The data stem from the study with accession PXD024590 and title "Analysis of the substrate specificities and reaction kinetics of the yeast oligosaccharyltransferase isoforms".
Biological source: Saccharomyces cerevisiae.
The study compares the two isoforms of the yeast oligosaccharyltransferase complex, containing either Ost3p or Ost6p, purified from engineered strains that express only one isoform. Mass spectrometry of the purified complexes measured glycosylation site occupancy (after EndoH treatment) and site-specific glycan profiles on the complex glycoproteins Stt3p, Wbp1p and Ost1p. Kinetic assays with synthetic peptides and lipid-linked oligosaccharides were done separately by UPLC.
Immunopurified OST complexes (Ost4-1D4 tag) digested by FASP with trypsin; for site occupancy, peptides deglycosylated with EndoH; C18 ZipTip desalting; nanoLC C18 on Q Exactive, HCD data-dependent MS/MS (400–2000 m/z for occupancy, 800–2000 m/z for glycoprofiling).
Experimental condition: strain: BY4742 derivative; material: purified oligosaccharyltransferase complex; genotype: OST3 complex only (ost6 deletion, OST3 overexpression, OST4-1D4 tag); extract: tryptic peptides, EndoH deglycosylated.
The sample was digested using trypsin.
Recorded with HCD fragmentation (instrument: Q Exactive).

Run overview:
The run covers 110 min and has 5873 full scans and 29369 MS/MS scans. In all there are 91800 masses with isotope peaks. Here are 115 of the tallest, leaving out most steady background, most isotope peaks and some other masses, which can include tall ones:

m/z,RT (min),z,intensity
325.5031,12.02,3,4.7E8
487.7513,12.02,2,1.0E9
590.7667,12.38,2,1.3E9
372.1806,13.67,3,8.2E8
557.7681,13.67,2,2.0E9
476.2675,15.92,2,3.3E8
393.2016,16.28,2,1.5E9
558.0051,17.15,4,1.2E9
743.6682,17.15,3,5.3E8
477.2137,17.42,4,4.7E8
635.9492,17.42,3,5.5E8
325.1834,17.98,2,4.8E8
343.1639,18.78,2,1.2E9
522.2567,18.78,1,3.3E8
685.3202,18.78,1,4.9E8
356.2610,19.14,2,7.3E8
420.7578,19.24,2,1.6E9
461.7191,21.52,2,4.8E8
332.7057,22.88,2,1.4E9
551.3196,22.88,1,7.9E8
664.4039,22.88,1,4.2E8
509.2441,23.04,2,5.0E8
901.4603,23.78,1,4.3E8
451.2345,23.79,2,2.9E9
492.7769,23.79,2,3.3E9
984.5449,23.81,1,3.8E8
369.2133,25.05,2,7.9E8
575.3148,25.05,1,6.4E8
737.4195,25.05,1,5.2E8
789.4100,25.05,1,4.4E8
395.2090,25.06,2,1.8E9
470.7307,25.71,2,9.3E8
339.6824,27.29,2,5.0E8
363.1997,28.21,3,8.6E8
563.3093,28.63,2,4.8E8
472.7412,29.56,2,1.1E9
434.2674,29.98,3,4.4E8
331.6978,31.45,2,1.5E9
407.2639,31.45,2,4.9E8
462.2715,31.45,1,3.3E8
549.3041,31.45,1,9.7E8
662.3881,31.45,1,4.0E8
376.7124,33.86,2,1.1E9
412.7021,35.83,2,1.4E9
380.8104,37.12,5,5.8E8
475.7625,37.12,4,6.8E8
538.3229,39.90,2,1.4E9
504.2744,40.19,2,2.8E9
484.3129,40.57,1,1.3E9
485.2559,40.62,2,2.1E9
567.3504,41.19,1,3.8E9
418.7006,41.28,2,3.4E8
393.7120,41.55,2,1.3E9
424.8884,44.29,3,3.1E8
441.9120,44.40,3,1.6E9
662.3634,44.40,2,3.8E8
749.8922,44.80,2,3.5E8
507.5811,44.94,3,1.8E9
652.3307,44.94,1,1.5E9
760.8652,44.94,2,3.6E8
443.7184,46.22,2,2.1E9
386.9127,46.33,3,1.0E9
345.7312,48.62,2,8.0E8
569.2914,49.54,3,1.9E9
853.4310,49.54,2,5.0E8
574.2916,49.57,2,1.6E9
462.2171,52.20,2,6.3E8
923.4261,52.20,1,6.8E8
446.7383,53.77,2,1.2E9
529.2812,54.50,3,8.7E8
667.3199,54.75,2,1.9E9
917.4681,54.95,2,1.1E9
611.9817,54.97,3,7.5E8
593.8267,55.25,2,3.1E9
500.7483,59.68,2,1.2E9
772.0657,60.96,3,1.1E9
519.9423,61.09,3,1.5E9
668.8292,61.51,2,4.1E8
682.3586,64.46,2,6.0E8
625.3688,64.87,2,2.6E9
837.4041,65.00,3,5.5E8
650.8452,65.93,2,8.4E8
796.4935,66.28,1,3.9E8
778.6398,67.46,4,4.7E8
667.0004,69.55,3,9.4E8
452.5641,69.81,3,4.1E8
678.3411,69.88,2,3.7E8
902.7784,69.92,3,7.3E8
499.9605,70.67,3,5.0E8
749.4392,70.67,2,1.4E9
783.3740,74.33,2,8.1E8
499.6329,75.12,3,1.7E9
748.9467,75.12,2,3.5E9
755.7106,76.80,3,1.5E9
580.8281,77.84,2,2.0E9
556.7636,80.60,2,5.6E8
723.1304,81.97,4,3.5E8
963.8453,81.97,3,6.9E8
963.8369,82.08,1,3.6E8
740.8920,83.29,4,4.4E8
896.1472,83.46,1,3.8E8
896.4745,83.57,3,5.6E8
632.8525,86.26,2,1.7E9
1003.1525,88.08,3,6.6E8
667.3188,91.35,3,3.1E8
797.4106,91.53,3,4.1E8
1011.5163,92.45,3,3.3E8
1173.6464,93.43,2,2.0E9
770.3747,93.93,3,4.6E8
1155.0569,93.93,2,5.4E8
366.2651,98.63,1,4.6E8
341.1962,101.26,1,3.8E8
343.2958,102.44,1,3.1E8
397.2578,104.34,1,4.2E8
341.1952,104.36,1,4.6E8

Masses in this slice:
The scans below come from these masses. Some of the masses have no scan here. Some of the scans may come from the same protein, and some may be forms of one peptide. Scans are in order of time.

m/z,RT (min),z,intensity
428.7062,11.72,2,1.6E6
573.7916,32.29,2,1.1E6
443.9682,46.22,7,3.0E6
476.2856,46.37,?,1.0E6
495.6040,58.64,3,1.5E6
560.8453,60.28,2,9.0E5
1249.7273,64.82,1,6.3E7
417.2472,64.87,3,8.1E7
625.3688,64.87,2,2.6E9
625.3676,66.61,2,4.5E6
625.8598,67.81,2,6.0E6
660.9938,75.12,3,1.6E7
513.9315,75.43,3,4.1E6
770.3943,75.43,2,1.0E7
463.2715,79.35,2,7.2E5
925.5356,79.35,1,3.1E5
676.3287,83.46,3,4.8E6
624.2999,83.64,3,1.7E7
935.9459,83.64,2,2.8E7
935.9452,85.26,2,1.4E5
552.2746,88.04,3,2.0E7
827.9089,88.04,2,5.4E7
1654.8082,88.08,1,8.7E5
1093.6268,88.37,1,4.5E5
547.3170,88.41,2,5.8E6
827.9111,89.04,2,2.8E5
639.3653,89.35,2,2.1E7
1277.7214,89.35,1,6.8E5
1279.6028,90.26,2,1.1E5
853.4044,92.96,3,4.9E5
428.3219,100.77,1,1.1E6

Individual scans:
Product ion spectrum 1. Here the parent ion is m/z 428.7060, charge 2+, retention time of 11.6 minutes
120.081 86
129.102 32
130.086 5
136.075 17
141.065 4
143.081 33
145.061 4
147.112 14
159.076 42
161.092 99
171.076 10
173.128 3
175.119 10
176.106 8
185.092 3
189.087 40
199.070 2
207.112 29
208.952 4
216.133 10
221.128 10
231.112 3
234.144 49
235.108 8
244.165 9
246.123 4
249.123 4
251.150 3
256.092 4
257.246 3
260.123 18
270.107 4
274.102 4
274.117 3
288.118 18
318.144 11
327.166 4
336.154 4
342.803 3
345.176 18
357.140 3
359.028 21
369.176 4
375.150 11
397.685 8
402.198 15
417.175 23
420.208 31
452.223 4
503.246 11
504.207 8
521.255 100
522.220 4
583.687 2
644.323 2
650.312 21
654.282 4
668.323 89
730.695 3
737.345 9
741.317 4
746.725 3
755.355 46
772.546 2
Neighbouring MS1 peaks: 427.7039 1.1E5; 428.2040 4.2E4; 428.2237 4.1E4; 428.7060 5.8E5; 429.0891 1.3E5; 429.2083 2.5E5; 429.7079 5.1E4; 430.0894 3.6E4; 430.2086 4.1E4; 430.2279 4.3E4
Ion assignments: 521.255 y4, 161.092 a2, 668.323 y5, 120.081 F immonium, 234.144 y2, 755.355 y6, 189.087 b2, 129.102 y1-H2O, 420.208 y3, 207.112 SF-CO internal, 650.312 y5-H2O, 288.118 TE[Carbamidomethyl] internal, 260.123 TE[Carbamidomethyl]-CO internal, 402.198 y3-H2O, 147.112 y1, 318.144 b3-H2O, 503.246 y4-H2O, 375.150 TE[Carbamidomethyl]S internal, 216.133 y2-H2O, 171.076 b2-H2O, 221.128 FT-CO internal, 737.345 y6-H2O, 235.108 SF internal, 130.086 y1-NH3, 256.092 E[Carbamidomethyl]S-H2O internal, 336.154 b3, 249.123 FT internal, 270.107 TE[Carbamidomethyl]-H2O internal, 522.220 SFTE[Carbamidomethyl] internal, 369.176 y6-H2O++, 274.102 E[Carbamidomethyl]S internal, 357.140 TE[Carbamidomethyl]S-H2O internal, 231.112 FT-H2O internal
Hits:
  TSFTE[Carbamidomethyl]SK | 0.90
Source protein: Dolichyl-diphosphooligosaccharide--protein glycosyltransferase subunit WBP1 (WBP1, P33767)

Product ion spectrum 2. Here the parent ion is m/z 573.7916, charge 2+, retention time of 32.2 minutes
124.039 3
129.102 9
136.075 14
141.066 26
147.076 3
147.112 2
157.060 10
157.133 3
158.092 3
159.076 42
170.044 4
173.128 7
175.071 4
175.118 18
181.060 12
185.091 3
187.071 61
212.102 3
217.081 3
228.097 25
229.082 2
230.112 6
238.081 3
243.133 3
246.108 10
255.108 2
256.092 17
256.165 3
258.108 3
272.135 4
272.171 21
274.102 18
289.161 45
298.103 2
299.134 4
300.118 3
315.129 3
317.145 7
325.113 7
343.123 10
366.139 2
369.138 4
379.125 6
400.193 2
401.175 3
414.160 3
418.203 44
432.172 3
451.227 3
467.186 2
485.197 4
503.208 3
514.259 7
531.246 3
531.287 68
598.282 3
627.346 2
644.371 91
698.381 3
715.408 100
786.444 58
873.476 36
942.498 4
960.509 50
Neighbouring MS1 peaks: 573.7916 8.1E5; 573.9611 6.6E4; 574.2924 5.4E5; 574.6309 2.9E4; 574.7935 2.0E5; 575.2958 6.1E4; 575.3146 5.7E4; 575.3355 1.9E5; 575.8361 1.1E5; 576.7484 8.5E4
Ion assignments: 715.408 y6, 644.371 y5, 531.287 y4, 187.071 b2, 786.444 y7, 960.509 y9, 289.161 y2, 418.203 y3, 159.076 a2, 873.476 y8, 175.118 y1, 274.102 b3, 256.092 b3-H2O, 157.060 SS-H2O internal, 246.108 a3, 343.123 b4-H2O, 317.145 SSAA internal, 514.259 y4-NH3, 230.112 SAA internal, 175.071 SS internal, 942.498 y9-H2O, 272.135 y2-NH3, 485.197 b6-H2O, 243.133 LE internal, 698.381 y6-NH3, 158.092 y1-NH3, 212.102 SAA-H2O internal, 401.175 y3-NH3, 217.081 ES internal, 147.076 SS-CO internal, 414.160 b5-H2O, 432.172 b5, 256.165 AAL internal, 598.282 b7-H2O, 503.208 b6, 627.346 y5-NH3, 400.193 y3-H2O
Hits:
  GESSAALLENR | 0.99
Source protein: Dolichyl-diphosphooligosaccharide--protein glycosyltransferase subunit WBP1 (WBP1, P33767)

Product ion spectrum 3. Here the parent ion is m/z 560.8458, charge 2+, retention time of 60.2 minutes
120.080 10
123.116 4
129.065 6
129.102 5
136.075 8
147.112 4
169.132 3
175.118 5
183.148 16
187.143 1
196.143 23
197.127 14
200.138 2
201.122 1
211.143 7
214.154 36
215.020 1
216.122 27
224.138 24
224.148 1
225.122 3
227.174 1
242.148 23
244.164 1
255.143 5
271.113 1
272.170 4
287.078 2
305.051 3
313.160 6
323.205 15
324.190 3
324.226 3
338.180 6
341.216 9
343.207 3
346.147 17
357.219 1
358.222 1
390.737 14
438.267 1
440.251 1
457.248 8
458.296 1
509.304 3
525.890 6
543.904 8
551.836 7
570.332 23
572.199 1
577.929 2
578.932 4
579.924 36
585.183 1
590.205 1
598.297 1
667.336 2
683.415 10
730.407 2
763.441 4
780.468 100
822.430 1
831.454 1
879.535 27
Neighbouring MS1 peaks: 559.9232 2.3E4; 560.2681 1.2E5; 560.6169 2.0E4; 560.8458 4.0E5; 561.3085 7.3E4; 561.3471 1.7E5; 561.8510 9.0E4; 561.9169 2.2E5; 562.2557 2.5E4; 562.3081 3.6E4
Ion assignments: 780.468 y7, 214.154 a2, 879.535 y8, 224.138 b2-H2O, 570.332 y5, 242.148 b2, 183.148 PI-CO internal, 323.205 b3-H2O, 390.737 y7++, 197.127 VP internal, 683.415 y6, 341.216 b3, 457.248 y4, 211.143 PI internal, 551.836 precursor-H2O++, 255.143 y2-NH3, 175.118 y1, 272.170 y2, 763.441 y7-NH3, 324.226 PIL internal, 169.132 VP-CO internal, 343.207 y3, 509.304 PILNA internal, 225.122 b2-NH3, 324.190 b3-NH3, 227.174 IL internal, 438.267 b4
Hits:
  QIVPILNAPR | 0.99
Source protein: Dolichyl-diphosphooligosaccharide--protein glycosyltransferase subunit WBP1 (WBP1, P33767)

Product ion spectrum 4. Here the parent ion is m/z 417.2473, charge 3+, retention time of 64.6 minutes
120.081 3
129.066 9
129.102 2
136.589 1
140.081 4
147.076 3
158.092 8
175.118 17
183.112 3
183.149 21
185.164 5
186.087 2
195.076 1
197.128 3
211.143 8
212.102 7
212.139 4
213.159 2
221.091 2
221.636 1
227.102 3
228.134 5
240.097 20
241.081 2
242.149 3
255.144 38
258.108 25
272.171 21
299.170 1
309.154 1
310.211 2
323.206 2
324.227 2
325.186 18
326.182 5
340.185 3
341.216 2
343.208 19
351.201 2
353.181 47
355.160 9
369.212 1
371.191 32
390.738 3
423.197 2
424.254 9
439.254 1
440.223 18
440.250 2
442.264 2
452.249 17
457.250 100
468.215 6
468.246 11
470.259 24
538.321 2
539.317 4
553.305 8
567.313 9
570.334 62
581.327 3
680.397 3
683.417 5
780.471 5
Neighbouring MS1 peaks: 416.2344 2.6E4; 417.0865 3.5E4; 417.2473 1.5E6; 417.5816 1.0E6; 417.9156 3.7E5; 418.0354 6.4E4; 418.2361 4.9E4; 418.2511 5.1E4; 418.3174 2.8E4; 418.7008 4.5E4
Relative to scan 3, the neutral mass is about 129.04 Da heavier. The peaks in common include that scan's y1, y2, y3, y4, y5, y6, y7 and y7++. Moved by the same mass: scan 3's b2 to 371.191 (b3 here), b3 to 470.259 (b4 here), b4 to 567.313 (b5 here).
Ion assignments: 457.250 y4, 570.334 y5, 353.181 b3-H2O, 255.144 y2-NH3, 371.191 b3, 258.108 b2, 470.259 b4, 272.171 y2, 183.149 PI-CO internal, 240.097 b2-H2O, 343.208 y3, 440.223 y4-NH3, 175.118 y1, 452.249 b4-H2O, 567.313 b5, 553.305 y5-NH3, 158.092 y1-NH3, 211.143 PI internal, 780.471 y7, 326.182 y3-NH3, 228.134 LN internal, 185.164 IV-CO internal, 683.417 y6, 539.317 a5, 197.128 VP internal, 242.149 QI internal, 390.738 y7++, 680.397 b6, 241.081 b2-NH3, 442.264 a4, 310.211 IVP internal, 213.159 IV internal, 324.227 PIL internal, 186.087 NA internal, 341.216 QIV internal, 299.170 LNA internal, 136.589 y2++
Hits:
  EQIVPILNAPR | 0.99
Source protein: Dolichyl-diphosphooligosaccharide--protein glycosyltransferase subunit WBP1 (WBP1, P33767)

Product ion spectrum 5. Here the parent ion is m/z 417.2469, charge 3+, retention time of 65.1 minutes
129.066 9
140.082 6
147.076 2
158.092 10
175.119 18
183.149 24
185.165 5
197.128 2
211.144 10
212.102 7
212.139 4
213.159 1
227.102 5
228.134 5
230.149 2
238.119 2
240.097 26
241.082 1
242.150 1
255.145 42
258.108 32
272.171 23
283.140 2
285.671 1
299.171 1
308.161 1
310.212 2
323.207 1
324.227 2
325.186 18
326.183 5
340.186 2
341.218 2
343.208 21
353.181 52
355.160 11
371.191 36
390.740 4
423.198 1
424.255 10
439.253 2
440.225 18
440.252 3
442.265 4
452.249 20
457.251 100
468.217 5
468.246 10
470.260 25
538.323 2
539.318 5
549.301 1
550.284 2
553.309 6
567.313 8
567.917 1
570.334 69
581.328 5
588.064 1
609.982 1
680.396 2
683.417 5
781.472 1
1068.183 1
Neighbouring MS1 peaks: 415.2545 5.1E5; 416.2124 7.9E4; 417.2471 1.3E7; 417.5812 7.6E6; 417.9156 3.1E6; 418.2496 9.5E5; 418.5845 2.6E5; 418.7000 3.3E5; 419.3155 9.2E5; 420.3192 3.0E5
Same precursor as scan 4. Shared peaks include that scan's b6, y1, y2, y3, y4, y5, y6 and y7++.
Ion assignments: 457.251 y4, 570.334 y5, 353.181 b3-H2O, 255.145 y2-NH3, 371.191 b3, 258.108 b2, 240.097 b2-H2O, 470.260 b4, 183.149 PI-CO internal, 272.171 y2, 343.208 y3, 452.249 b4-H2O, 175.119 y1, 440.225 y4-NH3, 158.092 y1-NH3, 211.144 PI internal, 567.313 b5, 553.309 y5-NH3, 228.134 LN internal, 683.417 y6, 185.165 IV-CO internal, 326.183 y3-NH3, 539.318 a5, 442.265 a4, 390.740 y7++, 197.128 VP internal, 283.140 NAP internal, 324.227 PIL internal, 341.218 QIV internal, 680.396 b6, 550.284 b5-NH3, 310.212 IVP internal, 285.671 y5++, 213.159 IV internal, 299.171 LNA internal, 549.301 b5-H2O, 241.082 b2-NH3, 242.150 QI internal
Hits:
  EQIVPILNAPR | 0.99
Source protein: Dolichyl-diphosphooligosaccharide--protein glycosyltransferase subunit WBP1 (WBP1, P33767)

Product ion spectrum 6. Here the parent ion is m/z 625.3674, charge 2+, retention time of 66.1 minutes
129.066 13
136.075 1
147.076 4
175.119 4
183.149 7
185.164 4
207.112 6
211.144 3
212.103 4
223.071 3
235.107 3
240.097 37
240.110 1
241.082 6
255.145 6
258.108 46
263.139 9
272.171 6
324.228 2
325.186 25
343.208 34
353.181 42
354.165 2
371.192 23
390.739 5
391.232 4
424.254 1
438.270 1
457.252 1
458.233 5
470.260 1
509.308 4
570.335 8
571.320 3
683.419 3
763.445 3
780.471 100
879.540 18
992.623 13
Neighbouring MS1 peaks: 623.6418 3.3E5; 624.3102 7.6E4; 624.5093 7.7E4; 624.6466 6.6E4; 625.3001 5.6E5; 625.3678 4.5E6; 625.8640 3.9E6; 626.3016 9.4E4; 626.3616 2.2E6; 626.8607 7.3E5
The same neutral mass as scan 4, in a different charge state, but 2 min later. The peaks in common include scan 4's y1, y2, y3, y4, y5, y6, y7 and y7++.
Ion assignments: 780.471 y7, 258.108 b2, 353.181 b3-H2O, 240.097 b2-H2O, 343.208 y3, 371.192 b3, 879.540 y8, 992.623 y9, 570.335 y5, 183.149 PI-CO internal, 241.082 b2-NH3, 272.171 y2, 255.145 y2-NH3, 390.739 y7++, 175.119 y1, 509.308 PILNA internal, 211.144 PI internal, 763.445 y7-NH3, 683.419 y6, 324.228 PIL internal, 354.165 b3-NH3, 457.252 y4, 438.270 QIVP internal, 470.260 b4
Hits:
  EQIVPILNAPR | 0.99
Source protein: Dolichyl-diphosphooligosaccharide--protein glycosyltransferase subunit WBP1 (WBP1, P33767)

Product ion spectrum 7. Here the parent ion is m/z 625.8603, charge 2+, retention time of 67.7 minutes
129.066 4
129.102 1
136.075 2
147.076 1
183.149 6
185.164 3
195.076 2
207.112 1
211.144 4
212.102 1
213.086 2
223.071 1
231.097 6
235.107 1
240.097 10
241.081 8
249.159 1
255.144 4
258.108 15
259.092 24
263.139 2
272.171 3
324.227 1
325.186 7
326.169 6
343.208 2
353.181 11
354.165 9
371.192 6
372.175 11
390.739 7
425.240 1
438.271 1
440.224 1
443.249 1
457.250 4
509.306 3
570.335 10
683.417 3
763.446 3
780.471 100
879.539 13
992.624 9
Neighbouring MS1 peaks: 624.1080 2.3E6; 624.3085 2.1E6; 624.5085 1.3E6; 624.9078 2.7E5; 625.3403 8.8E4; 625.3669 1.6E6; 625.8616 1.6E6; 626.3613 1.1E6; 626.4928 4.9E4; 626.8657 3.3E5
Ion assignments: 780.471 y7, 258.108 b2, 879.539 y8, 353.181 b3-H2O, 240.097 b2-H2O, 570.335 y5, 992.624 y9, 354.165 b3-NH3, 241.081 b2-NH3, 390.739 y7++, 371.192 b3, 183.149 PI-CO internal, 457.250 y4, 211.144 PI internal, 255.144 y2-NH3, 683.417 y6, 763.446 y7-NH3, 272.171 y2, 509.306 PILNA internal, 343.208 y3, 324.227 PIL internal, 438.271 QIVP internal, 440.224 y4-NH3
Hits:
  EQIVPILNAPR via the M+1 peak | 0.60
  EQ[Deamidated]IVPILNAPR | 0.30
Source protein: Dolichyl-diphosphooligosaccharide--protein glycosyltransferase subunit WBP1 (WBP1, P33767)

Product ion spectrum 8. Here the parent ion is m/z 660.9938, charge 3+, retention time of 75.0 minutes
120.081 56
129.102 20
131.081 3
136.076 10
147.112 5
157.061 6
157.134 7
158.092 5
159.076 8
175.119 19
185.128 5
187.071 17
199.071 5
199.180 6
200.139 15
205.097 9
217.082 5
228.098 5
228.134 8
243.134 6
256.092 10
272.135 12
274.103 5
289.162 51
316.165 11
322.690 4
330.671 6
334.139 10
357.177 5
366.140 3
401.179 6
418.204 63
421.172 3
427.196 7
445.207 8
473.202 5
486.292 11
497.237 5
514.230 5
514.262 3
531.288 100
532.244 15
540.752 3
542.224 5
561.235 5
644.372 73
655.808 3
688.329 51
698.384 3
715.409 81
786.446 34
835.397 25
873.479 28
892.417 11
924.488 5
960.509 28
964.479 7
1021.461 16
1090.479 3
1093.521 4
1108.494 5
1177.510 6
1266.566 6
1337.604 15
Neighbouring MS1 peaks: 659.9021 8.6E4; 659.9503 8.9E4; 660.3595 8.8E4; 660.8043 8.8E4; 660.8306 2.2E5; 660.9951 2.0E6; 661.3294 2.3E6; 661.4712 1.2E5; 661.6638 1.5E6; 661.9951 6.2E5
Against scan 2, this peptide measures about 834.39 Da heavier. The peaks in common include scan 2's y2, y3, y4, y5, y6, y7, y8 and y9. Moved by the same mass: that scan's b2 to 1021.461 (b9 here), b3 to 1108.494 (b10 here), b5 to 1266.566 (b12 here), b6 to 1337.604 (b13 here).
Ion assignments: 531.288 y4, 715.409 y6, 644.372 y5, 418.204 y3, 120.081 F immonium, 289.162 y2, 688.329 b6, 786.446 y7, 960.509 y9, 873.479 y8, 835.397 b7, 175.119 y1, 187.071 GE internal, 1021.461 b9, 1337.604 b13, 272.135 y2-NH3, 892.417 b8, 256.092 GES-H2O internal, 334.139 FGE internal, 205.097 FG internal, 159.076 SA internal, 157.134 AL-CO internal, 243.134 LE internal, 401.179 y3-NH3, 1266.566 b12, 1177.510 b11-H2O, 217.082 SE internal, 185.128 AL internal, 473.202 ED[Dehydrated]FV internal, 199.071 SE-H2O internal, 274.103 GES internal, 1108.494 b10, 158.092 y1-NH3, 357.177 LEN internal, 322.690 y5++, 1090.479 b10-H2O, 421.172 FGES internal, 131.081 SA-CO internal, 698.384 y6-NH3, 514.262 y4-NH3
Hits:
  KSED[Dehydrated]FVFGESSAALLENR | 0.65
  KSE[Dehydrated]DFVFGESSAALLENR | 0.15
  KS[Dehydrated]EDFVFGESSAALLENR | 0.10
Source protein: Dolichyl-diphosphooligosaccharide--protein glycosyltransferase subunit WBP1 (WBP1, P33767)

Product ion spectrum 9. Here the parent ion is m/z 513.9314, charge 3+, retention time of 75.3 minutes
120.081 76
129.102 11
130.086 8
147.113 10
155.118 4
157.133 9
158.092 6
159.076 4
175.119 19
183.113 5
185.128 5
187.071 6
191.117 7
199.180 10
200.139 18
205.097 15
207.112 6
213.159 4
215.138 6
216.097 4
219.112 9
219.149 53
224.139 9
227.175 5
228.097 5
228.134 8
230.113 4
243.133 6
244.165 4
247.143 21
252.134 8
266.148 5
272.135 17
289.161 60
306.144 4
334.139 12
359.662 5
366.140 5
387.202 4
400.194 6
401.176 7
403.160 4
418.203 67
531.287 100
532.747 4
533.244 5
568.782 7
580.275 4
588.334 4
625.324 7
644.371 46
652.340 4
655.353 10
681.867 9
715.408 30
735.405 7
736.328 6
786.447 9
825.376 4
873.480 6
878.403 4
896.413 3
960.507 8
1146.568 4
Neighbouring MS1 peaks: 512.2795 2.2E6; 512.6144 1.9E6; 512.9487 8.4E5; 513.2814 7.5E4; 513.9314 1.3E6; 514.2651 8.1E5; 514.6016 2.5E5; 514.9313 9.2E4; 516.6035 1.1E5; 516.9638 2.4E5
Against scan 2, this peptide measures about 393.20 Da heavier. Shared peaks include that scan's y2, y3, y4, y5, y6, y7, y8 and y9. Shifted by that mass: scan 2's b2 to 580.275 (b5 here), b5 to 825.376 (b8 here), b6 to 896.413 (b9 here).
Ion assignments: 531.287 y4, 120.081 F immonium, 418.203 y3, 289.161 y2, 219.149 a2, 644.371 y5, 715.408 y6, 247.143 b2, 175.119 y1, 272.135 y2-NH3, 205.097 FG internal, 334.139 FGE internal, 199.180 LL-CO internal, 786.447 y7, 157.133 AL-CO internal, 960.507 y9, 401.176 y3-NH3, 187.071 GE internal, 873.480 y8, 400.194 y3-H2O, 158.092 y1-NH3, 736.328 b7-H2O, 243.133 LE internal, 215.138 LE-CO internal, 266.148 y4++, 227.175 LL internal, 185.128 AL internal, 825.376 b8, 878.403 b9-H2O, 159.076 SA internal, 230.113 SAA internal, 1146.568 y11, 580.275 b5, 896.413 b9
Hits:
  FVFGESSAALLENR | 0.99
Source protein: Dolichyl-diphosphooligosaccharide--protein glycosyltransferase subunit WBP1 (WBP1, P33767)

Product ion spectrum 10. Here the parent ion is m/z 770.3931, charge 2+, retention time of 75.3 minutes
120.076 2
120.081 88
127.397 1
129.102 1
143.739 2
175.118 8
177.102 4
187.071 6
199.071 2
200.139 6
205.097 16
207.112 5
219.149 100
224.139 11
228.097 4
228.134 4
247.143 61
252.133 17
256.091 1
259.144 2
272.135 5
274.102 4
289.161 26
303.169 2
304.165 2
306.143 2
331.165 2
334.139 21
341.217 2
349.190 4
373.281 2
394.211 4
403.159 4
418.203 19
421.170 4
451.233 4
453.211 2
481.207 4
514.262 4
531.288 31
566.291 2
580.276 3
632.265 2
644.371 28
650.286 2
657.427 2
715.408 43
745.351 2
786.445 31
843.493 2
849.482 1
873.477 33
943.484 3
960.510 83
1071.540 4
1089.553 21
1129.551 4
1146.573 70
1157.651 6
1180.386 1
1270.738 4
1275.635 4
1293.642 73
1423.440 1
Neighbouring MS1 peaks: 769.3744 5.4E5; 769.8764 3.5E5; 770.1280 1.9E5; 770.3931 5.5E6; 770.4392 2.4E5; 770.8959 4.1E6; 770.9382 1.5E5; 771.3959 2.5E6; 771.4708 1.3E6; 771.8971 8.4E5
Same neutral mass as scan 9, at another charge and at about the same time. The peaks in common include scan 9's y3, y4, y5, y6, y7, y8, y9 and y11.
Ion assignments: 219.149 a2, 120.081 F immonium, 960.510 y9, 1293.642 y12, 1146.573 y11, 247.143 b2, 715.408 y6, 873.477 y8, 531.288 y4, 786.445 y7, 644.371 y5, 289.161 y2, 334.139 FGE internal, 1089.553 y10, 418.203 y3, 205.097 FG internal, 175.118 y1, 187.071 GE internal, 272.135 y2-NH3, 1071.540 y10-H2O, 177.102 FG-CO internal, 451.233 b4, 514.262 y4-NH3, 1275.635 y12-H2O, 394.211 b3, 274.102 GES internal, 1129.551 y11-NH3, 421.170 FGES internal, 580.276 b5, 943.484 y9-NH3, 304.165 VFG internal, 256.091 GES-H2O internal
Hits:
  FVFGESSAALLENR | 0.99
Source protein: Dolichyl-diphosphooligosaccharide--protein glycosyltransferase subunit WBP1 (WBP1, P33767)

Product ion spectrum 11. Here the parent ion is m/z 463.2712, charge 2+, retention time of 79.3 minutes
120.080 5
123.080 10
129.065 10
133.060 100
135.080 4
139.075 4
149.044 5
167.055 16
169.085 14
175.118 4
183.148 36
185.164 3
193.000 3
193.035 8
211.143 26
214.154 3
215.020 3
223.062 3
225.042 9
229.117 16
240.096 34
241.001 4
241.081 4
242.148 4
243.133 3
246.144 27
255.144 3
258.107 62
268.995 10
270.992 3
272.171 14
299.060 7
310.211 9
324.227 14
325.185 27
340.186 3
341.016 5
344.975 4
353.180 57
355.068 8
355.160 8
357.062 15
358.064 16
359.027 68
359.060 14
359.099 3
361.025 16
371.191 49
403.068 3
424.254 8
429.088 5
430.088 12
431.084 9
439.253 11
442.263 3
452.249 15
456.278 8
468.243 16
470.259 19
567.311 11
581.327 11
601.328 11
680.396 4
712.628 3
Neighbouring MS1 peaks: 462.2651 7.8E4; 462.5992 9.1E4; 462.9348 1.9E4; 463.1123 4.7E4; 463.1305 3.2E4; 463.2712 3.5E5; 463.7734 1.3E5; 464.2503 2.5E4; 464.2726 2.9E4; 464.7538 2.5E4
Relative to scan 5, the neutral mass is about 324.19 Da lighter. Shared peaks include scan 5's b2, b3, b4, b5 and b6. Moved by the same mass: that scan's y4 to 133.060 (y1 here), y5 to 246.144 (y2 here).
Ion assignments: 133.060 y1, 258.107 b2, 353.180 b3-H2O, 371.191 b3, 183.148 PI-CO internal, 240.096 b2-H2O, 246.144 y2, 211.143 PI internal, 470.259 b4, 229.117 y2-NH3, 452.249 b4-H2O, 324.227 PIL internal, 567.311 b5, 439.253 y4-NH3, 310.211 IVP internal, 456.278 y4, 242.148 QI internal, 680.396 b6, 241.081 b2-NH3, 442.263 a4, 214.154 QI-CO internal
Hits:
  EQIVPILN | 0.99
Source protein: Dolichyl-diphosphooligosaccharide--protein glycosyltransferase subunit WBP1 (WBP1, P33767)

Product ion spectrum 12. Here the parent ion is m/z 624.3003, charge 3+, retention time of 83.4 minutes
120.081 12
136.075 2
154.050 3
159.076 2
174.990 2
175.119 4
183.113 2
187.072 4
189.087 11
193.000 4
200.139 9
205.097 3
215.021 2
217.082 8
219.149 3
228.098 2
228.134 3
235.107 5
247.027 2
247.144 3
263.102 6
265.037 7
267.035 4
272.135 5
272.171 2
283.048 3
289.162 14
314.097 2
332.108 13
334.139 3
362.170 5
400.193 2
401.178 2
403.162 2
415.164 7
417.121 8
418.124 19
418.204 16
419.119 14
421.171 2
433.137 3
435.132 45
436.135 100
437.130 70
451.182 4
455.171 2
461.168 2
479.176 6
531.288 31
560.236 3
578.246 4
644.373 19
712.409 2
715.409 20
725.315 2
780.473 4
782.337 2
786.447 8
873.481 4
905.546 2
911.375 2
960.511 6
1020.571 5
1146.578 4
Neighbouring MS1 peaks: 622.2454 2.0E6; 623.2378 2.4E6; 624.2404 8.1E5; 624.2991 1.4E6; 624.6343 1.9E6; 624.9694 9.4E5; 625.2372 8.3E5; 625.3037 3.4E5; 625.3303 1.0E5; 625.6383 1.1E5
Relative to scan 9, this peptide measures about 331.11 Da heavier. Shared peaks include that scan's y3, y4, y5, y6, y7, y8, y9 and y11. Moved by the same mass: scan 9's b2 to 578.246 (b5 here), b5 to 911.375 (b8 here).
Ion assignments: 531.288 y4, 715.409 y6, 644.373 y5, 418.204 y3, 289.162 y2, 332.108 b3, 120.081 F immonium, 189.087 a2, 217.082 b2, 786.447 y7, 479.176 b4, 960.511 y9, 272.135 y2-NH3, 362.170 DFV internal, 873.481 y8, 175.119 y1, 1146.578 y11, 451.182 a4, 578.246 b5, 334.139 FGE internal, 560.236 b5-H2O, 421.171 FGES internal, 400.193 y3-H2O, 314.097 b3-H2O, 401.178 y3-NH3, 782.337 b7, 911.375 b8, 725.315 b6, 461.168 b4-H2O
Hits:
  SEDFVFGESSAALLENR | 0.99
Source protein: Dolichyl-diphosphooligosaccharide--protein glycosyltransferase subunit WBP1 (WBP1, P33767)

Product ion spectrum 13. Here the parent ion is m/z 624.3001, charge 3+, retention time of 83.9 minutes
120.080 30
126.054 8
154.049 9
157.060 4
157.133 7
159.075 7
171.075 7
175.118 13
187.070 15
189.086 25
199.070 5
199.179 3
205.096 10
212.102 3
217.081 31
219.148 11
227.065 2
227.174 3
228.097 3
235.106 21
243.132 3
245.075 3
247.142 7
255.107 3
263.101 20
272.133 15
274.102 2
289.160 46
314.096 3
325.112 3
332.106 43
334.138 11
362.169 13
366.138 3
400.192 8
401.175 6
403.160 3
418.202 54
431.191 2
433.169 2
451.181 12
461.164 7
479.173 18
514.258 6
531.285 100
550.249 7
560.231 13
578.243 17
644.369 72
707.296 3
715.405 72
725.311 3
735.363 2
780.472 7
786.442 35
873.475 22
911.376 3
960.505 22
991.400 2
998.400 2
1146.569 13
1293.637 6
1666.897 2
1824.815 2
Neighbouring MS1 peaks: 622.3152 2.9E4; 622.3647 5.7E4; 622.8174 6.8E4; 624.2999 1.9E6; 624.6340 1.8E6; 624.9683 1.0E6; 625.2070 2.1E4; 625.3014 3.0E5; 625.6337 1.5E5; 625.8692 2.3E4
The same precursor as scan 12. The peaks in common include scan 12's y3, y4, y5, y6, y7, y8, y9 and y11.
Ion assignments: 531.285 y4, 644.369 y5, 715.405 y6, 418.202 y3, 289.160 y2, 332.106 b3, 786.442 y7, 217.081 b2, 120.080 F immonium, 189.086 a2, 960.505 y9, 873.475 y8, 235.106 DF-CO internal, 263.101 DF internal, 479.173 b4, 578.243 b5, 272.133 y2-NH3, 187.070 GE internal, 1146.569 y11, 362.169 DFV internal, 560.231 b5-H2O, 175.118 y1, 451.181 a4, 219.148 FV-CO internal, 334.138 FGE internal, 205.096 FG internal, 400.192 y3-H2O, 247.142 FV internal, 461.164 b4-H2O, 159.075 SA internal, 550.249 a5, 401.175 y3-NH3, 514.258 y4-NH3, 1293.637 y12, 199.070 b2-H2O, 725.311 b6, 707.296 b6-H2O, 243.132 LE internal, 911.376 b8, 227.174 LL internal, 199.179 LL-CO internal, 245.075 ED internal, 314.096 b3-H2O, 998.400 b9, 274.102 GES internal, 227.065 ED-H2O internal
Hits:
  SEDFVFGESSAALLENR | 0.99
Source protein: Dolichyl-diphosphooligosaccharide--protein glycosyltransferase subunit WBP1 (WBP1, P33767)

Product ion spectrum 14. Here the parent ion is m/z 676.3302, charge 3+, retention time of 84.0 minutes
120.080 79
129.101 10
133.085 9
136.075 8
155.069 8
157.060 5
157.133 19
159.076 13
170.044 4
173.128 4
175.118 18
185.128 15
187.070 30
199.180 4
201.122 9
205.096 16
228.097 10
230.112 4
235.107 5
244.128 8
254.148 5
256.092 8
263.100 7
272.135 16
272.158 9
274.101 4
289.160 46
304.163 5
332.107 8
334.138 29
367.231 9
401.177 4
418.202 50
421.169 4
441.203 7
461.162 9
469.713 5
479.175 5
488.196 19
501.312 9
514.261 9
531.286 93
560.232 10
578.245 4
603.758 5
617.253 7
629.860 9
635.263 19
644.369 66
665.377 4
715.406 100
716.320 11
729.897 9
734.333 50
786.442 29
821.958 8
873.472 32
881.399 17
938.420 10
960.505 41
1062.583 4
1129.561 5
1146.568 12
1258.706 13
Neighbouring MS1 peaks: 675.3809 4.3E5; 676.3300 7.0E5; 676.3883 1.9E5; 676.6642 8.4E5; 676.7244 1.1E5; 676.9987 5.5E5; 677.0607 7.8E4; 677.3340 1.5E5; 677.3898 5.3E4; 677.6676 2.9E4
Compared with scan 12, the neutral mass is about 156.09 Da heavier. Recurring here: that scan's y3, y4, y5, y6, y7, y8, y9 and y11. Shifted by that mass: scan 12's b3 to 488.196 (b4 here), b4 to 635.263 (b5 here), b5 to 734.333 (b6 here), b6 to 881.399 (b7 here), b7 to 938.420 (b8 here).
Ion assignments: 715.406 y6, 531.286 y4, 120.080 F immonium, 644.369 y5, 418.202 y3, 734.333 b6, 289.160 y2, 960.505 y9, 873.472 y8, 187.070 GE internal, 786.442 y7, 334.138 FGE internal, 488.196 b4, 157.133 AL-CO internal, 635.263 b5, 175.118 y1, 881.399 b7, 205.096 FG internal, 272.135 y2-NH3, 185.128 AL internal, 159.076 SA internal, 1146.568 y11, 716.320 b6-H2O, 129.101 a1, 938.420 b8, 514.261 y4-NH3, 332.107 SED internal, 256.092 GES-H2O internal, 244.128 b2, 617.253 b5-H2O, 263.100 DF internal, 441.203 b7++, 235.107 DF-CO internal, 479.175 SEDF internal, 469.713 b8++, 304.163 VFG internal, 421.169 FGES internal, 274.101 GES internal, 230.112 SAA internal, 401.177 y3-NH3
Hits:
  [Formyl]-KSEDFVFGESSAALLENR | 0.70
  KS[Formyl]EDFVFGESSAALLENR | 0.15
Source protein: Dolichyl-diphosphooligosaccharide--protein glycosyltransferase subunit WBP1 (WBP1, P33767)

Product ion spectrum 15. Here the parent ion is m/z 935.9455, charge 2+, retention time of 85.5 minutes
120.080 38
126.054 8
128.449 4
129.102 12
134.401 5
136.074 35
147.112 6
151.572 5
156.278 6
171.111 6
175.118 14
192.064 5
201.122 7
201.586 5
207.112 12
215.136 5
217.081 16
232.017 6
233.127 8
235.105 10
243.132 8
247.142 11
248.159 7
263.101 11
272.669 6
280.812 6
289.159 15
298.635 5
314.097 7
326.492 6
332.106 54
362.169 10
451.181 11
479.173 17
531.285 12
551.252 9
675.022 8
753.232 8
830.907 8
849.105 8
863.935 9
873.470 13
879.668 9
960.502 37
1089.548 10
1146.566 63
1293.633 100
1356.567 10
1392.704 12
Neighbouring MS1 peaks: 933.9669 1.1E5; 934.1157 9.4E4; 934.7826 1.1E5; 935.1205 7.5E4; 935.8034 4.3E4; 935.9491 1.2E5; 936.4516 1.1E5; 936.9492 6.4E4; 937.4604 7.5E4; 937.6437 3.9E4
Same neutral mass as scan 13, at another charge, but 2 min later. Shared peaks include scan 13's b4, y1, y2, y4, y8, y9, y11 and y12.
Ion assignments: 1293.633 y12, 1146.566 y11, 332.106 b3, 120.080 F immonium, 960.502 y9, 479.173 b4, 217.081 b2, 289.159 y2, 175.118 y1, 873.470 y8, 1392.704 y13, 531.285 y4, 263.101 DF internal, 451.181 a4, 247.142 FV internal, 1089.548 y10, 362.169 DFV internal, 235.105 DF-CO internal, 243.132 LE internal, 314.097 b3-H2O, 215.136 LE-CO internal
Hits:
  SEDFVFGESSAALLENR | 0.99
Source protein: Dolichyl-diphosphooligosaccharide--protein glycosyltransferase subunit WBP1 (WBP1, P33767)

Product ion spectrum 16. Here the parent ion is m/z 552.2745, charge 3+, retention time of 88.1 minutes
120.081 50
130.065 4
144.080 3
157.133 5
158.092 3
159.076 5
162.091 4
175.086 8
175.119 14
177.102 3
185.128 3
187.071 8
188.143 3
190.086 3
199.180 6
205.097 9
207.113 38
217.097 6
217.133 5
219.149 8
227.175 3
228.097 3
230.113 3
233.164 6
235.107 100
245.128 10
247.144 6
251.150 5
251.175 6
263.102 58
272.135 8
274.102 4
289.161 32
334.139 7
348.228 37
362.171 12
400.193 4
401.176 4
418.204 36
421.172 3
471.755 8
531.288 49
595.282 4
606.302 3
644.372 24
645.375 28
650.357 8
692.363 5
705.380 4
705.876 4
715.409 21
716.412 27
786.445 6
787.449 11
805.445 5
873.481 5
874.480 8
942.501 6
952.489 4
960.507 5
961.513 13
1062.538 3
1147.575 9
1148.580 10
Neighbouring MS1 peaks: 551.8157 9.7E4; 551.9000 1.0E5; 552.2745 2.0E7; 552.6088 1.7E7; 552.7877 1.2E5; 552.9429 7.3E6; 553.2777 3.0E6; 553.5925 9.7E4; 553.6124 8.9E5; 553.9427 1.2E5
Relative to scan 9, this peptide measures about 115.03 Da heavier. Recurring here: that scan's y2, y3, y4, y5, y6, y7, y8 and y9. Moved by the same mass: scan 9's b2 to 362.171 (b3 here).
Ion assignments: 235.107 a2, 263.102 b2, 120.081 F immonium, 531.288 y4, 418.204 y3, 289.161 y2, 644.372 y5, 715.409 y6, 175.119 y1, 362.171 b3, 205.097 FG internal, 471.755 y9-H2O++, 272.135 y2-NH3, 219.149 FV-CO internal, 187.071 GE internal, 334.139 FGE internal, 786.445 y7, 942.501 y9-H2O, 199.180 LL-CO internal, 247.144 FV internal, 960.507 y9, 157.133 AL-CO internal, 159.076 SA internal, 873.481 y8, 274.102 GES internal, 401.176 y3-NH3, 400.193 y3-H2O, 230.113 SAA internal, 177.102 FG-CO internal, 158.092 y1-NH3, 185.128 AL internal, 227.175 LL internal, 421.172 FGES internal
Hits:
  DFVFGESSAALLENR | 0.99
Source protein: Dolichyl-diphosphooligosaccharide--protein glycosyltransferase subunit WBP1 (WBP1, P33767)

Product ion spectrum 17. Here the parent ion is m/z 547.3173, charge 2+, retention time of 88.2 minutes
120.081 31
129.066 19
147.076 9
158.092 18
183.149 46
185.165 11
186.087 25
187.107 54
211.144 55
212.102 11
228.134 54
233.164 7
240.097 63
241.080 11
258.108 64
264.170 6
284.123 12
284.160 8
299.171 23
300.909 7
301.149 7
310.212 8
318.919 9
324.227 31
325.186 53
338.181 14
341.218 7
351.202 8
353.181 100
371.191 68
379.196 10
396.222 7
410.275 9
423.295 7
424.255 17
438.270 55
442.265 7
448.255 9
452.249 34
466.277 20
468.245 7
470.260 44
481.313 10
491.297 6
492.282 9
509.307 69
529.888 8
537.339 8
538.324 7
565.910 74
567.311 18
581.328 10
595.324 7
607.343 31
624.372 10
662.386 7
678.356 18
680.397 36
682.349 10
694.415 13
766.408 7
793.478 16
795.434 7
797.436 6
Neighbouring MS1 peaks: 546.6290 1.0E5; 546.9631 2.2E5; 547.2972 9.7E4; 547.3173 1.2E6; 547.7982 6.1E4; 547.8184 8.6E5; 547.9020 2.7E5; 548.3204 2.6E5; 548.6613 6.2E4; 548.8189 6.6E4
Relative to scan 5, the neutral mass is about 156.10 Da lighter. Recurring here: that scan's b2, b3, b4, b5 and b6. Shifted by that mass: scan 5's y3 to 187.107 (y2 here), y4 to 301.149 (y3 here).
Ion assignments: 353.181 b3-H2O, 509.307 PILNA internal, 371.191 b3, 258.108 b2, 240.097 b2-H2O, 438.270 QIVP internal, 187.107 y2, 470.260 b4, 680.397 b6, 452.249 b4-H2O, 607.343 y6-NH3, 324.227 PIL internal, 299.171 LNA internal, 567.311 b5, 793.478 b7, 284.123 y3-NH3, 241.080 b2-NH3, 624.372 y6, 310.212 IVP internal, 442.265 a4, 301.149 y3, 396.222 y4-H2O, 423.295 IVPI internal, 662.386 b6-H2O, 341.218 QIV internal
Hits:
  EQIVPILNAP | 0.99
Source protein: Dolichyl-diphosphooligosaccharide--protein glycosyltransferase subunit WBP1 (WBP1, P33767)

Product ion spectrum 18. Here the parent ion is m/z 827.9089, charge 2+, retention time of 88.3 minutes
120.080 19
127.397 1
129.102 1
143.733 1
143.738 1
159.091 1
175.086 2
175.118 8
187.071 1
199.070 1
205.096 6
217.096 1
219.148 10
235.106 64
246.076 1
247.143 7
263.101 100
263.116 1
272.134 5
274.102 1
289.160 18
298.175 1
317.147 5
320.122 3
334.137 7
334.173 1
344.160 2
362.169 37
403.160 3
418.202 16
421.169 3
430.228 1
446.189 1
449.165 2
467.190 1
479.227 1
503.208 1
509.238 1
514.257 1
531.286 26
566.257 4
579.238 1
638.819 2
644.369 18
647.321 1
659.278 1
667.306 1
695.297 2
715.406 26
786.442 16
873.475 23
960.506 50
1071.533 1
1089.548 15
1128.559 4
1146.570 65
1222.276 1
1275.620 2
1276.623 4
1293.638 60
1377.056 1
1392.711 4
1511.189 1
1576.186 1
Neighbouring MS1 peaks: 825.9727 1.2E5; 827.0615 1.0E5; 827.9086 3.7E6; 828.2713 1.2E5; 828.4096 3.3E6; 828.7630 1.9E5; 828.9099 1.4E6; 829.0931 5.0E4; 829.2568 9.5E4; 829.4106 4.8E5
Same neutral mass as scan 16, in a different charge state and at about the same time. Recurring here: scan 16's y2, y3, y4, y5, y6, y7, y8 and y9.
Ion assignments: 263.101 b2, 1146.570 y11, 235.106 a2, 1293.638 y12, 960.506 y9, 362.169 b3, 715.406 y6, 531.286 y4, 873.475 y8, 120.080 F immonium, 289.160 y2, 644.369 y5, 786.442 y7, 418.202 y3, 1089.548 y10, 219.148 FV-CO internal, 175.118 y1, 334.137 FGE internal, 247.143 FV internal, 205.096 FG internal, 272.134 y2-NH3, 1128.559 y11-H2O, 1392.711 y13, 566.257 b5, 421.169 FGES internal, 695.297 b6, 344.160 b3-H2O, 1275.620 y12-H2O, 334.173 a3, 509.238 b4, 647.321 y12++, 667.306 a6, 274.102 GES internal, 187.071 GE internal, 514.257 y4-NH3, 1071.533 y10-H2O
Hits:
  DFVFGESSAALLENR | 0.99
Source protein: Dolichyl-diphosphooligosaccharide--protein glycosyltransferase subunit WBP1 (WBP1, P33767)

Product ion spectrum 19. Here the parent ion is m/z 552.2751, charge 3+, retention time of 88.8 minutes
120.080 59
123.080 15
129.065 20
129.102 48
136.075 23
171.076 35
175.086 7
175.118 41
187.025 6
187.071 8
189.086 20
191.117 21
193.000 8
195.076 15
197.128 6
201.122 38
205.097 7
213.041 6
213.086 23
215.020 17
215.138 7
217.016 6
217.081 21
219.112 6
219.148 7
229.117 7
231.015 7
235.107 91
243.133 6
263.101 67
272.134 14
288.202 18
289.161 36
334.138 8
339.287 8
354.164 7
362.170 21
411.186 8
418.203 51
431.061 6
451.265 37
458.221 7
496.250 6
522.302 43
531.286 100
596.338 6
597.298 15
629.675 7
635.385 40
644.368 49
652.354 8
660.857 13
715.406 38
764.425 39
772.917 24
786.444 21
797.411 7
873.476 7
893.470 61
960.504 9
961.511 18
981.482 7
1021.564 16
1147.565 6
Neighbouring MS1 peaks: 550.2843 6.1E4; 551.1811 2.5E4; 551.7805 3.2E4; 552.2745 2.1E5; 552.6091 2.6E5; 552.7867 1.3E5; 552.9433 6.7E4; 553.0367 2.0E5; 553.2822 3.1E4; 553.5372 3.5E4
The same neutral mass as scan 18, at another charge and at about the same time. Shared peaks include that scan's y2, y3, y4, y5, y6, y7, y8 and y9.
Ion assignments: 531.286 y4, 235.107 a2, 263.101 b2, 120.080 F immonium, 418.203 y3, 644.368 y5, 175.118 y1, 715.406 y6, 289.161 y2, 217.081 ES internal, 362.170 b3, 786.444 y7, 189.086 ES-CO internal, 272.134 y2-NH3, 960.504 y9, 187.071 GE internal, 334.138 FGE internal, 215.138 LE-CO internal, 873.476 y8, 205.097 FG internal, 243.133 LE internal
Hits:
  DFVFGESSAALLENR | 0.99
Source protein: Dolichyl-diphosphooligosaccharide--protein glycosyltransferase subunit WBP1 (WBP1, P33767)

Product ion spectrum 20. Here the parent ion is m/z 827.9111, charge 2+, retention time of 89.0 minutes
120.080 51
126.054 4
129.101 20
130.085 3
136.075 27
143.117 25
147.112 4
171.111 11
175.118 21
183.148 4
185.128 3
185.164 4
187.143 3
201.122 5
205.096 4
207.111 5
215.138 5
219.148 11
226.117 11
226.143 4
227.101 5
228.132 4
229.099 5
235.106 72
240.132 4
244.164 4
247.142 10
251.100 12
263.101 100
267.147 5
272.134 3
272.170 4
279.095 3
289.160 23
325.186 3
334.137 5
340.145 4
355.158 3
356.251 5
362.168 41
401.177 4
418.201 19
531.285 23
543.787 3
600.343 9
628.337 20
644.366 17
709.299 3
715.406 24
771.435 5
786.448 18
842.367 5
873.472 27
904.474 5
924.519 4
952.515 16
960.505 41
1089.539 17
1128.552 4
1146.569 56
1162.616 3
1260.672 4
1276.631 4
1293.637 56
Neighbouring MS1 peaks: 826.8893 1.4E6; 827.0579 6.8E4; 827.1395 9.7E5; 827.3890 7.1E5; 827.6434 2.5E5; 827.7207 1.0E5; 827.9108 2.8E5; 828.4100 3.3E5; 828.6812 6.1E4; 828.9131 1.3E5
Same neutral mass as scan 19, in a different charge state and at about the same time. Shared peaks include that scan's y2, y3, y4, y5, y6, y7, y8 and y9.
Ion assignments: 263.101 b2, 235.106 a2, 1293.637 y12, 1146.569 y11, 120.080 F immonium, 362.168 b3, 960.505 y9, 873.472 y8, 715.406 y6, 531.285 y4, 289.160 y2, 175.118 y1, 418.201 y3, 786.448 y7, 1089.539 y10, 644.366 y5, 219.148 FV-CO internal, 247.142 FV internal, 334.137 FGE internal, 205.096 FG internal, 401.177 y3-NH3, 1128.552 y11-H2O, 185.128 AL internal, 272.134 y2-NH3
Hits:
  DFVFGESSAALLENR | 0.99
Source protein: Dolichyl-diphosphooligosaccharide--protein glycosyltransferase subunit WBP1 (WBP1, P33767)

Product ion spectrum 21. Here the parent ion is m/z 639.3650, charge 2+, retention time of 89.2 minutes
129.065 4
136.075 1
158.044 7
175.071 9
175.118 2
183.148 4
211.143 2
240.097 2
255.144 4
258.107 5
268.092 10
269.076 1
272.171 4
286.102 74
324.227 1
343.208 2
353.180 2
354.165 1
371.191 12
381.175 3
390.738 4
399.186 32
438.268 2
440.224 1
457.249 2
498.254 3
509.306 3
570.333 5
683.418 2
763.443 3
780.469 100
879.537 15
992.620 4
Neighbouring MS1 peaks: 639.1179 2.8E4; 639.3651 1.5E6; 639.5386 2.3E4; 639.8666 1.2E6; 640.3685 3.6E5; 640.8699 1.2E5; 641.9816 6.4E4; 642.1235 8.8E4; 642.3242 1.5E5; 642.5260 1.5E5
Relative to scan 6, this peptide measures about 28.00 Da heavier. The peaks in common include scan 6's y3, y4, y5, y6, y7, y7++, y8 and y9. Shifted by that mass: that scan's b2 to 286.102, b3 to 399.186, b4 to 498.254.
Ion assignments: 780.469 y7, 286.102 b2, 399.186 b3, 879.537 y8, 371.191 a3, 268.092 b2-H2O, 158.044 b1, 570.333 y5, 258.107 a2, 390.738 y7++, 255.144 y2-NH3, 272.171 y2, 992.620 y9, 183.148 PI-CO internal, 763.443 y7-NH3, 509.306 PILNA internal, 381.175 b3-H2O, 498.254 b4, 457.249 y4, 211.143 PI internal, 683.418 y6, 343.208 y3, 438.268 QIVP internal, 175.118 y1, 324.227 PIL internal, 440.224 y4-NH3, 269.076 b2-NH3
Hits:
  [Formyl]-EQIVPILNAPR | 0.90
Source protein: Dolichyl-diphosphooligosaccharide--protein glycosyltransferase subunit WBP1 (WBP1, P33767)

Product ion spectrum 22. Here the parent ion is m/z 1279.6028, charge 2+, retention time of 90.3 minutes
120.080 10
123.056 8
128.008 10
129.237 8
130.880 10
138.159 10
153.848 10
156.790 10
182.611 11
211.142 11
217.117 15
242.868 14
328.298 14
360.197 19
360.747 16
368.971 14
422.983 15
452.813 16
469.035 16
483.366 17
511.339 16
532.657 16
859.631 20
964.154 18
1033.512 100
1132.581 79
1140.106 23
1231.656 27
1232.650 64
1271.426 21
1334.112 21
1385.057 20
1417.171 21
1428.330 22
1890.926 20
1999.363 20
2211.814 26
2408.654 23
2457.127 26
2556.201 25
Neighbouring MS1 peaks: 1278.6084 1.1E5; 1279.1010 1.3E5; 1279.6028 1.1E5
Ion assignments: 1033.512 y9, 1132.581 y10, 1232.650 y11 13C, 1231.656 y11, 1890.926 y18-NH3, 360.197 y3, 120.080 F immonium
Hits:
  C[Carbamidomethyl]N[Deamidated]SWTSGSQGFLVVGFQNLNNAR via the M+1 peak | 0.50
  C[Carbamidomethyl]NSWTSGSQ[Deamidated]GFLVVGFQNLNNAR via the M+1 peak | 0.05
Source protein: Dolichyl-diphosphooligosaccharide--protein glycosyltransferase subunit WBP1 (WBP1, P33767), if the peptide is right

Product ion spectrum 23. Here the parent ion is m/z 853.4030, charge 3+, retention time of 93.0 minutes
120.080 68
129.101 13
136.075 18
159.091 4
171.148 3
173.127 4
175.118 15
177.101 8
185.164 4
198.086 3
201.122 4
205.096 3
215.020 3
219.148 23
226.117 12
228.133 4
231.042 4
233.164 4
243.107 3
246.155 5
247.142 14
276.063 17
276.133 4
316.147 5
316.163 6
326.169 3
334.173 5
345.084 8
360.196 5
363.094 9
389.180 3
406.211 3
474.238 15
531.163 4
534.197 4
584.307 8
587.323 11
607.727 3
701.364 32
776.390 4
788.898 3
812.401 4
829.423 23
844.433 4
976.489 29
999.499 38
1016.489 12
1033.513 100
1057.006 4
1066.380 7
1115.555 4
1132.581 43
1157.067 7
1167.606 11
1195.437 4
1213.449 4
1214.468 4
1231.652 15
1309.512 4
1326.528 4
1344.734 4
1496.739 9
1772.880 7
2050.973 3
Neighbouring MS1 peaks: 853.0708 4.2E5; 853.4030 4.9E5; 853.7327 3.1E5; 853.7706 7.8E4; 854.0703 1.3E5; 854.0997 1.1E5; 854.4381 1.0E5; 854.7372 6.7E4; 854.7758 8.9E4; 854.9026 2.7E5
Ion assignments: 1033.513 y9, 120.080 F immonium, 1132.581 y10, 701.364 y6, 976.489 y8, 829.423 y7, 276.063 b2, 474.238 y4, 175.118 y1, 1231.652 y11, 1016.489 y9-NH3, 587.323 y5, 363.094 b3, 345.084 b3-H2O, 177.101 GF-CO internal, 1066.380 b10, 360.196 y3, 246.155 y2, 1115.555 y10-NH3, 1213.449 b11, 276.133 FQ internal, 1326.528 b12, 531.163 b4-H2O, 812.401 y7-NH3, 159.091 W immonium, 1344.734 y12, 228.133 NL internal, 1195.437 b11-H2O, 1309.512 b12-NH3, 243.107 QN internal, 205.096 GF internal
Hits:
  C[Carbamidomethyl]N[Deamidated]SWTSGSQGFLVVGFQNLNNAR via the M+1 peak | 0.90
Source protein: Dolichyl-diphosphooligosaccharide--protein glycosyltransferase subunit WBP1 (WBP1, P33767)

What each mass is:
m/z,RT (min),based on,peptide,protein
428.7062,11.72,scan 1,TSFTE[Carbamidomethyl]SK,WBP1
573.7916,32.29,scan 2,GESSAALLENR,WBP1
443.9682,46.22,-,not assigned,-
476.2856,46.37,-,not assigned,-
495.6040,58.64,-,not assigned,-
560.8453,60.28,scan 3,QIVPILNAPR,WBP1
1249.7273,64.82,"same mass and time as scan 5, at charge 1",EQIVPILNAPR,WBP1
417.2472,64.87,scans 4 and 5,EQIVPILNAPR,WBP1
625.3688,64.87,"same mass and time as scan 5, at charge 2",EQIVPILNAPR,WBP1
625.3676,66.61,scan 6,EQIVPILNAPR,WBP1
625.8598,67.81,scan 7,EQIVPILNAPR via the M+1 peak (uncertain),WBP1
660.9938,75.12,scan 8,KSED[Dehydrated]FVFGESSAALLENR (site uncertain),WBP1
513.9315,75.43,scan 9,FVFGESSAALLENR,WBP1
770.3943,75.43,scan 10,FVFGESSAALLENR,WBP1
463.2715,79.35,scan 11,EQIVPILN,WBP1
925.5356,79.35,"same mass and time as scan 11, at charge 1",EQIVPILN,WBP1
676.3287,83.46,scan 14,[Formyl]-KSEDFVFGESSAALLENR (site uncertain),WBP1
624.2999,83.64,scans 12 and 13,SEDFVFGESSAALLENR,WBP1
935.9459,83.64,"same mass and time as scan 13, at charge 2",SEDFVFGESSAALLENR,WBP1
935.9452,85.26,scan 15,SEDFVFGESSAALLENR,WBP1
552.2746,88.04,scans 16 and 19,DFVFGESSAALLENR,WBP1
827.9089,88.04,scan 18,DFVFGESSAALLENR,WBP1
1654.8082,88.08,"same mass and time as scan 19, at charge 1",DFVFGESSAALLENR,WBP1
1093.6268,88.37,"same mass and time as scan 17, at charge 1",EQIVPILNAP,WBP1
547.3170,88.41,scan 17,EQIVPILNAP,WBP1
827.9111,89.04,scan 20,DFVFGESSAALLENR,WBP1
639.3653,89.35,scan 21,[Formyl]-EQIVPILNAPR,WBP1
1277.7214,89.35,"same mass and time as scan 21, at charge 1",[Formyl]-EQIVPILNAPR,WBP1
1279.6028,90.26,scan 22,C[Carbamidomethyl]N[Deamidated]SWTSGSQGFLVVGFQNLNNAR via the M+1 peak (only a guess),"WBP1, if the peptide is right"
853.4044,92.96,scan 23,C[Carbamidomethyl]N[Deamidated]SWTSGSQGFLVVGFQNLNNAR via the M+1 peak,WBP1
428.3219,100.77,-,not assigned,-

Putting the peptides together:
- Scans 1, 2, 3, 4, 5, 6, 7, 8, 9, 10, 11, 12, 13, 14, 15, 16, 17, 18, 19, 20, 21 and 23: 11 peptides of Dolichyl-diphosphooligosaccharide--protein glycosyltransferase subunit WBP1 (WBP1, P33767). These scans cover residues 168-203 and 206-228 of its 430 residues. Scan 22 may belong here too.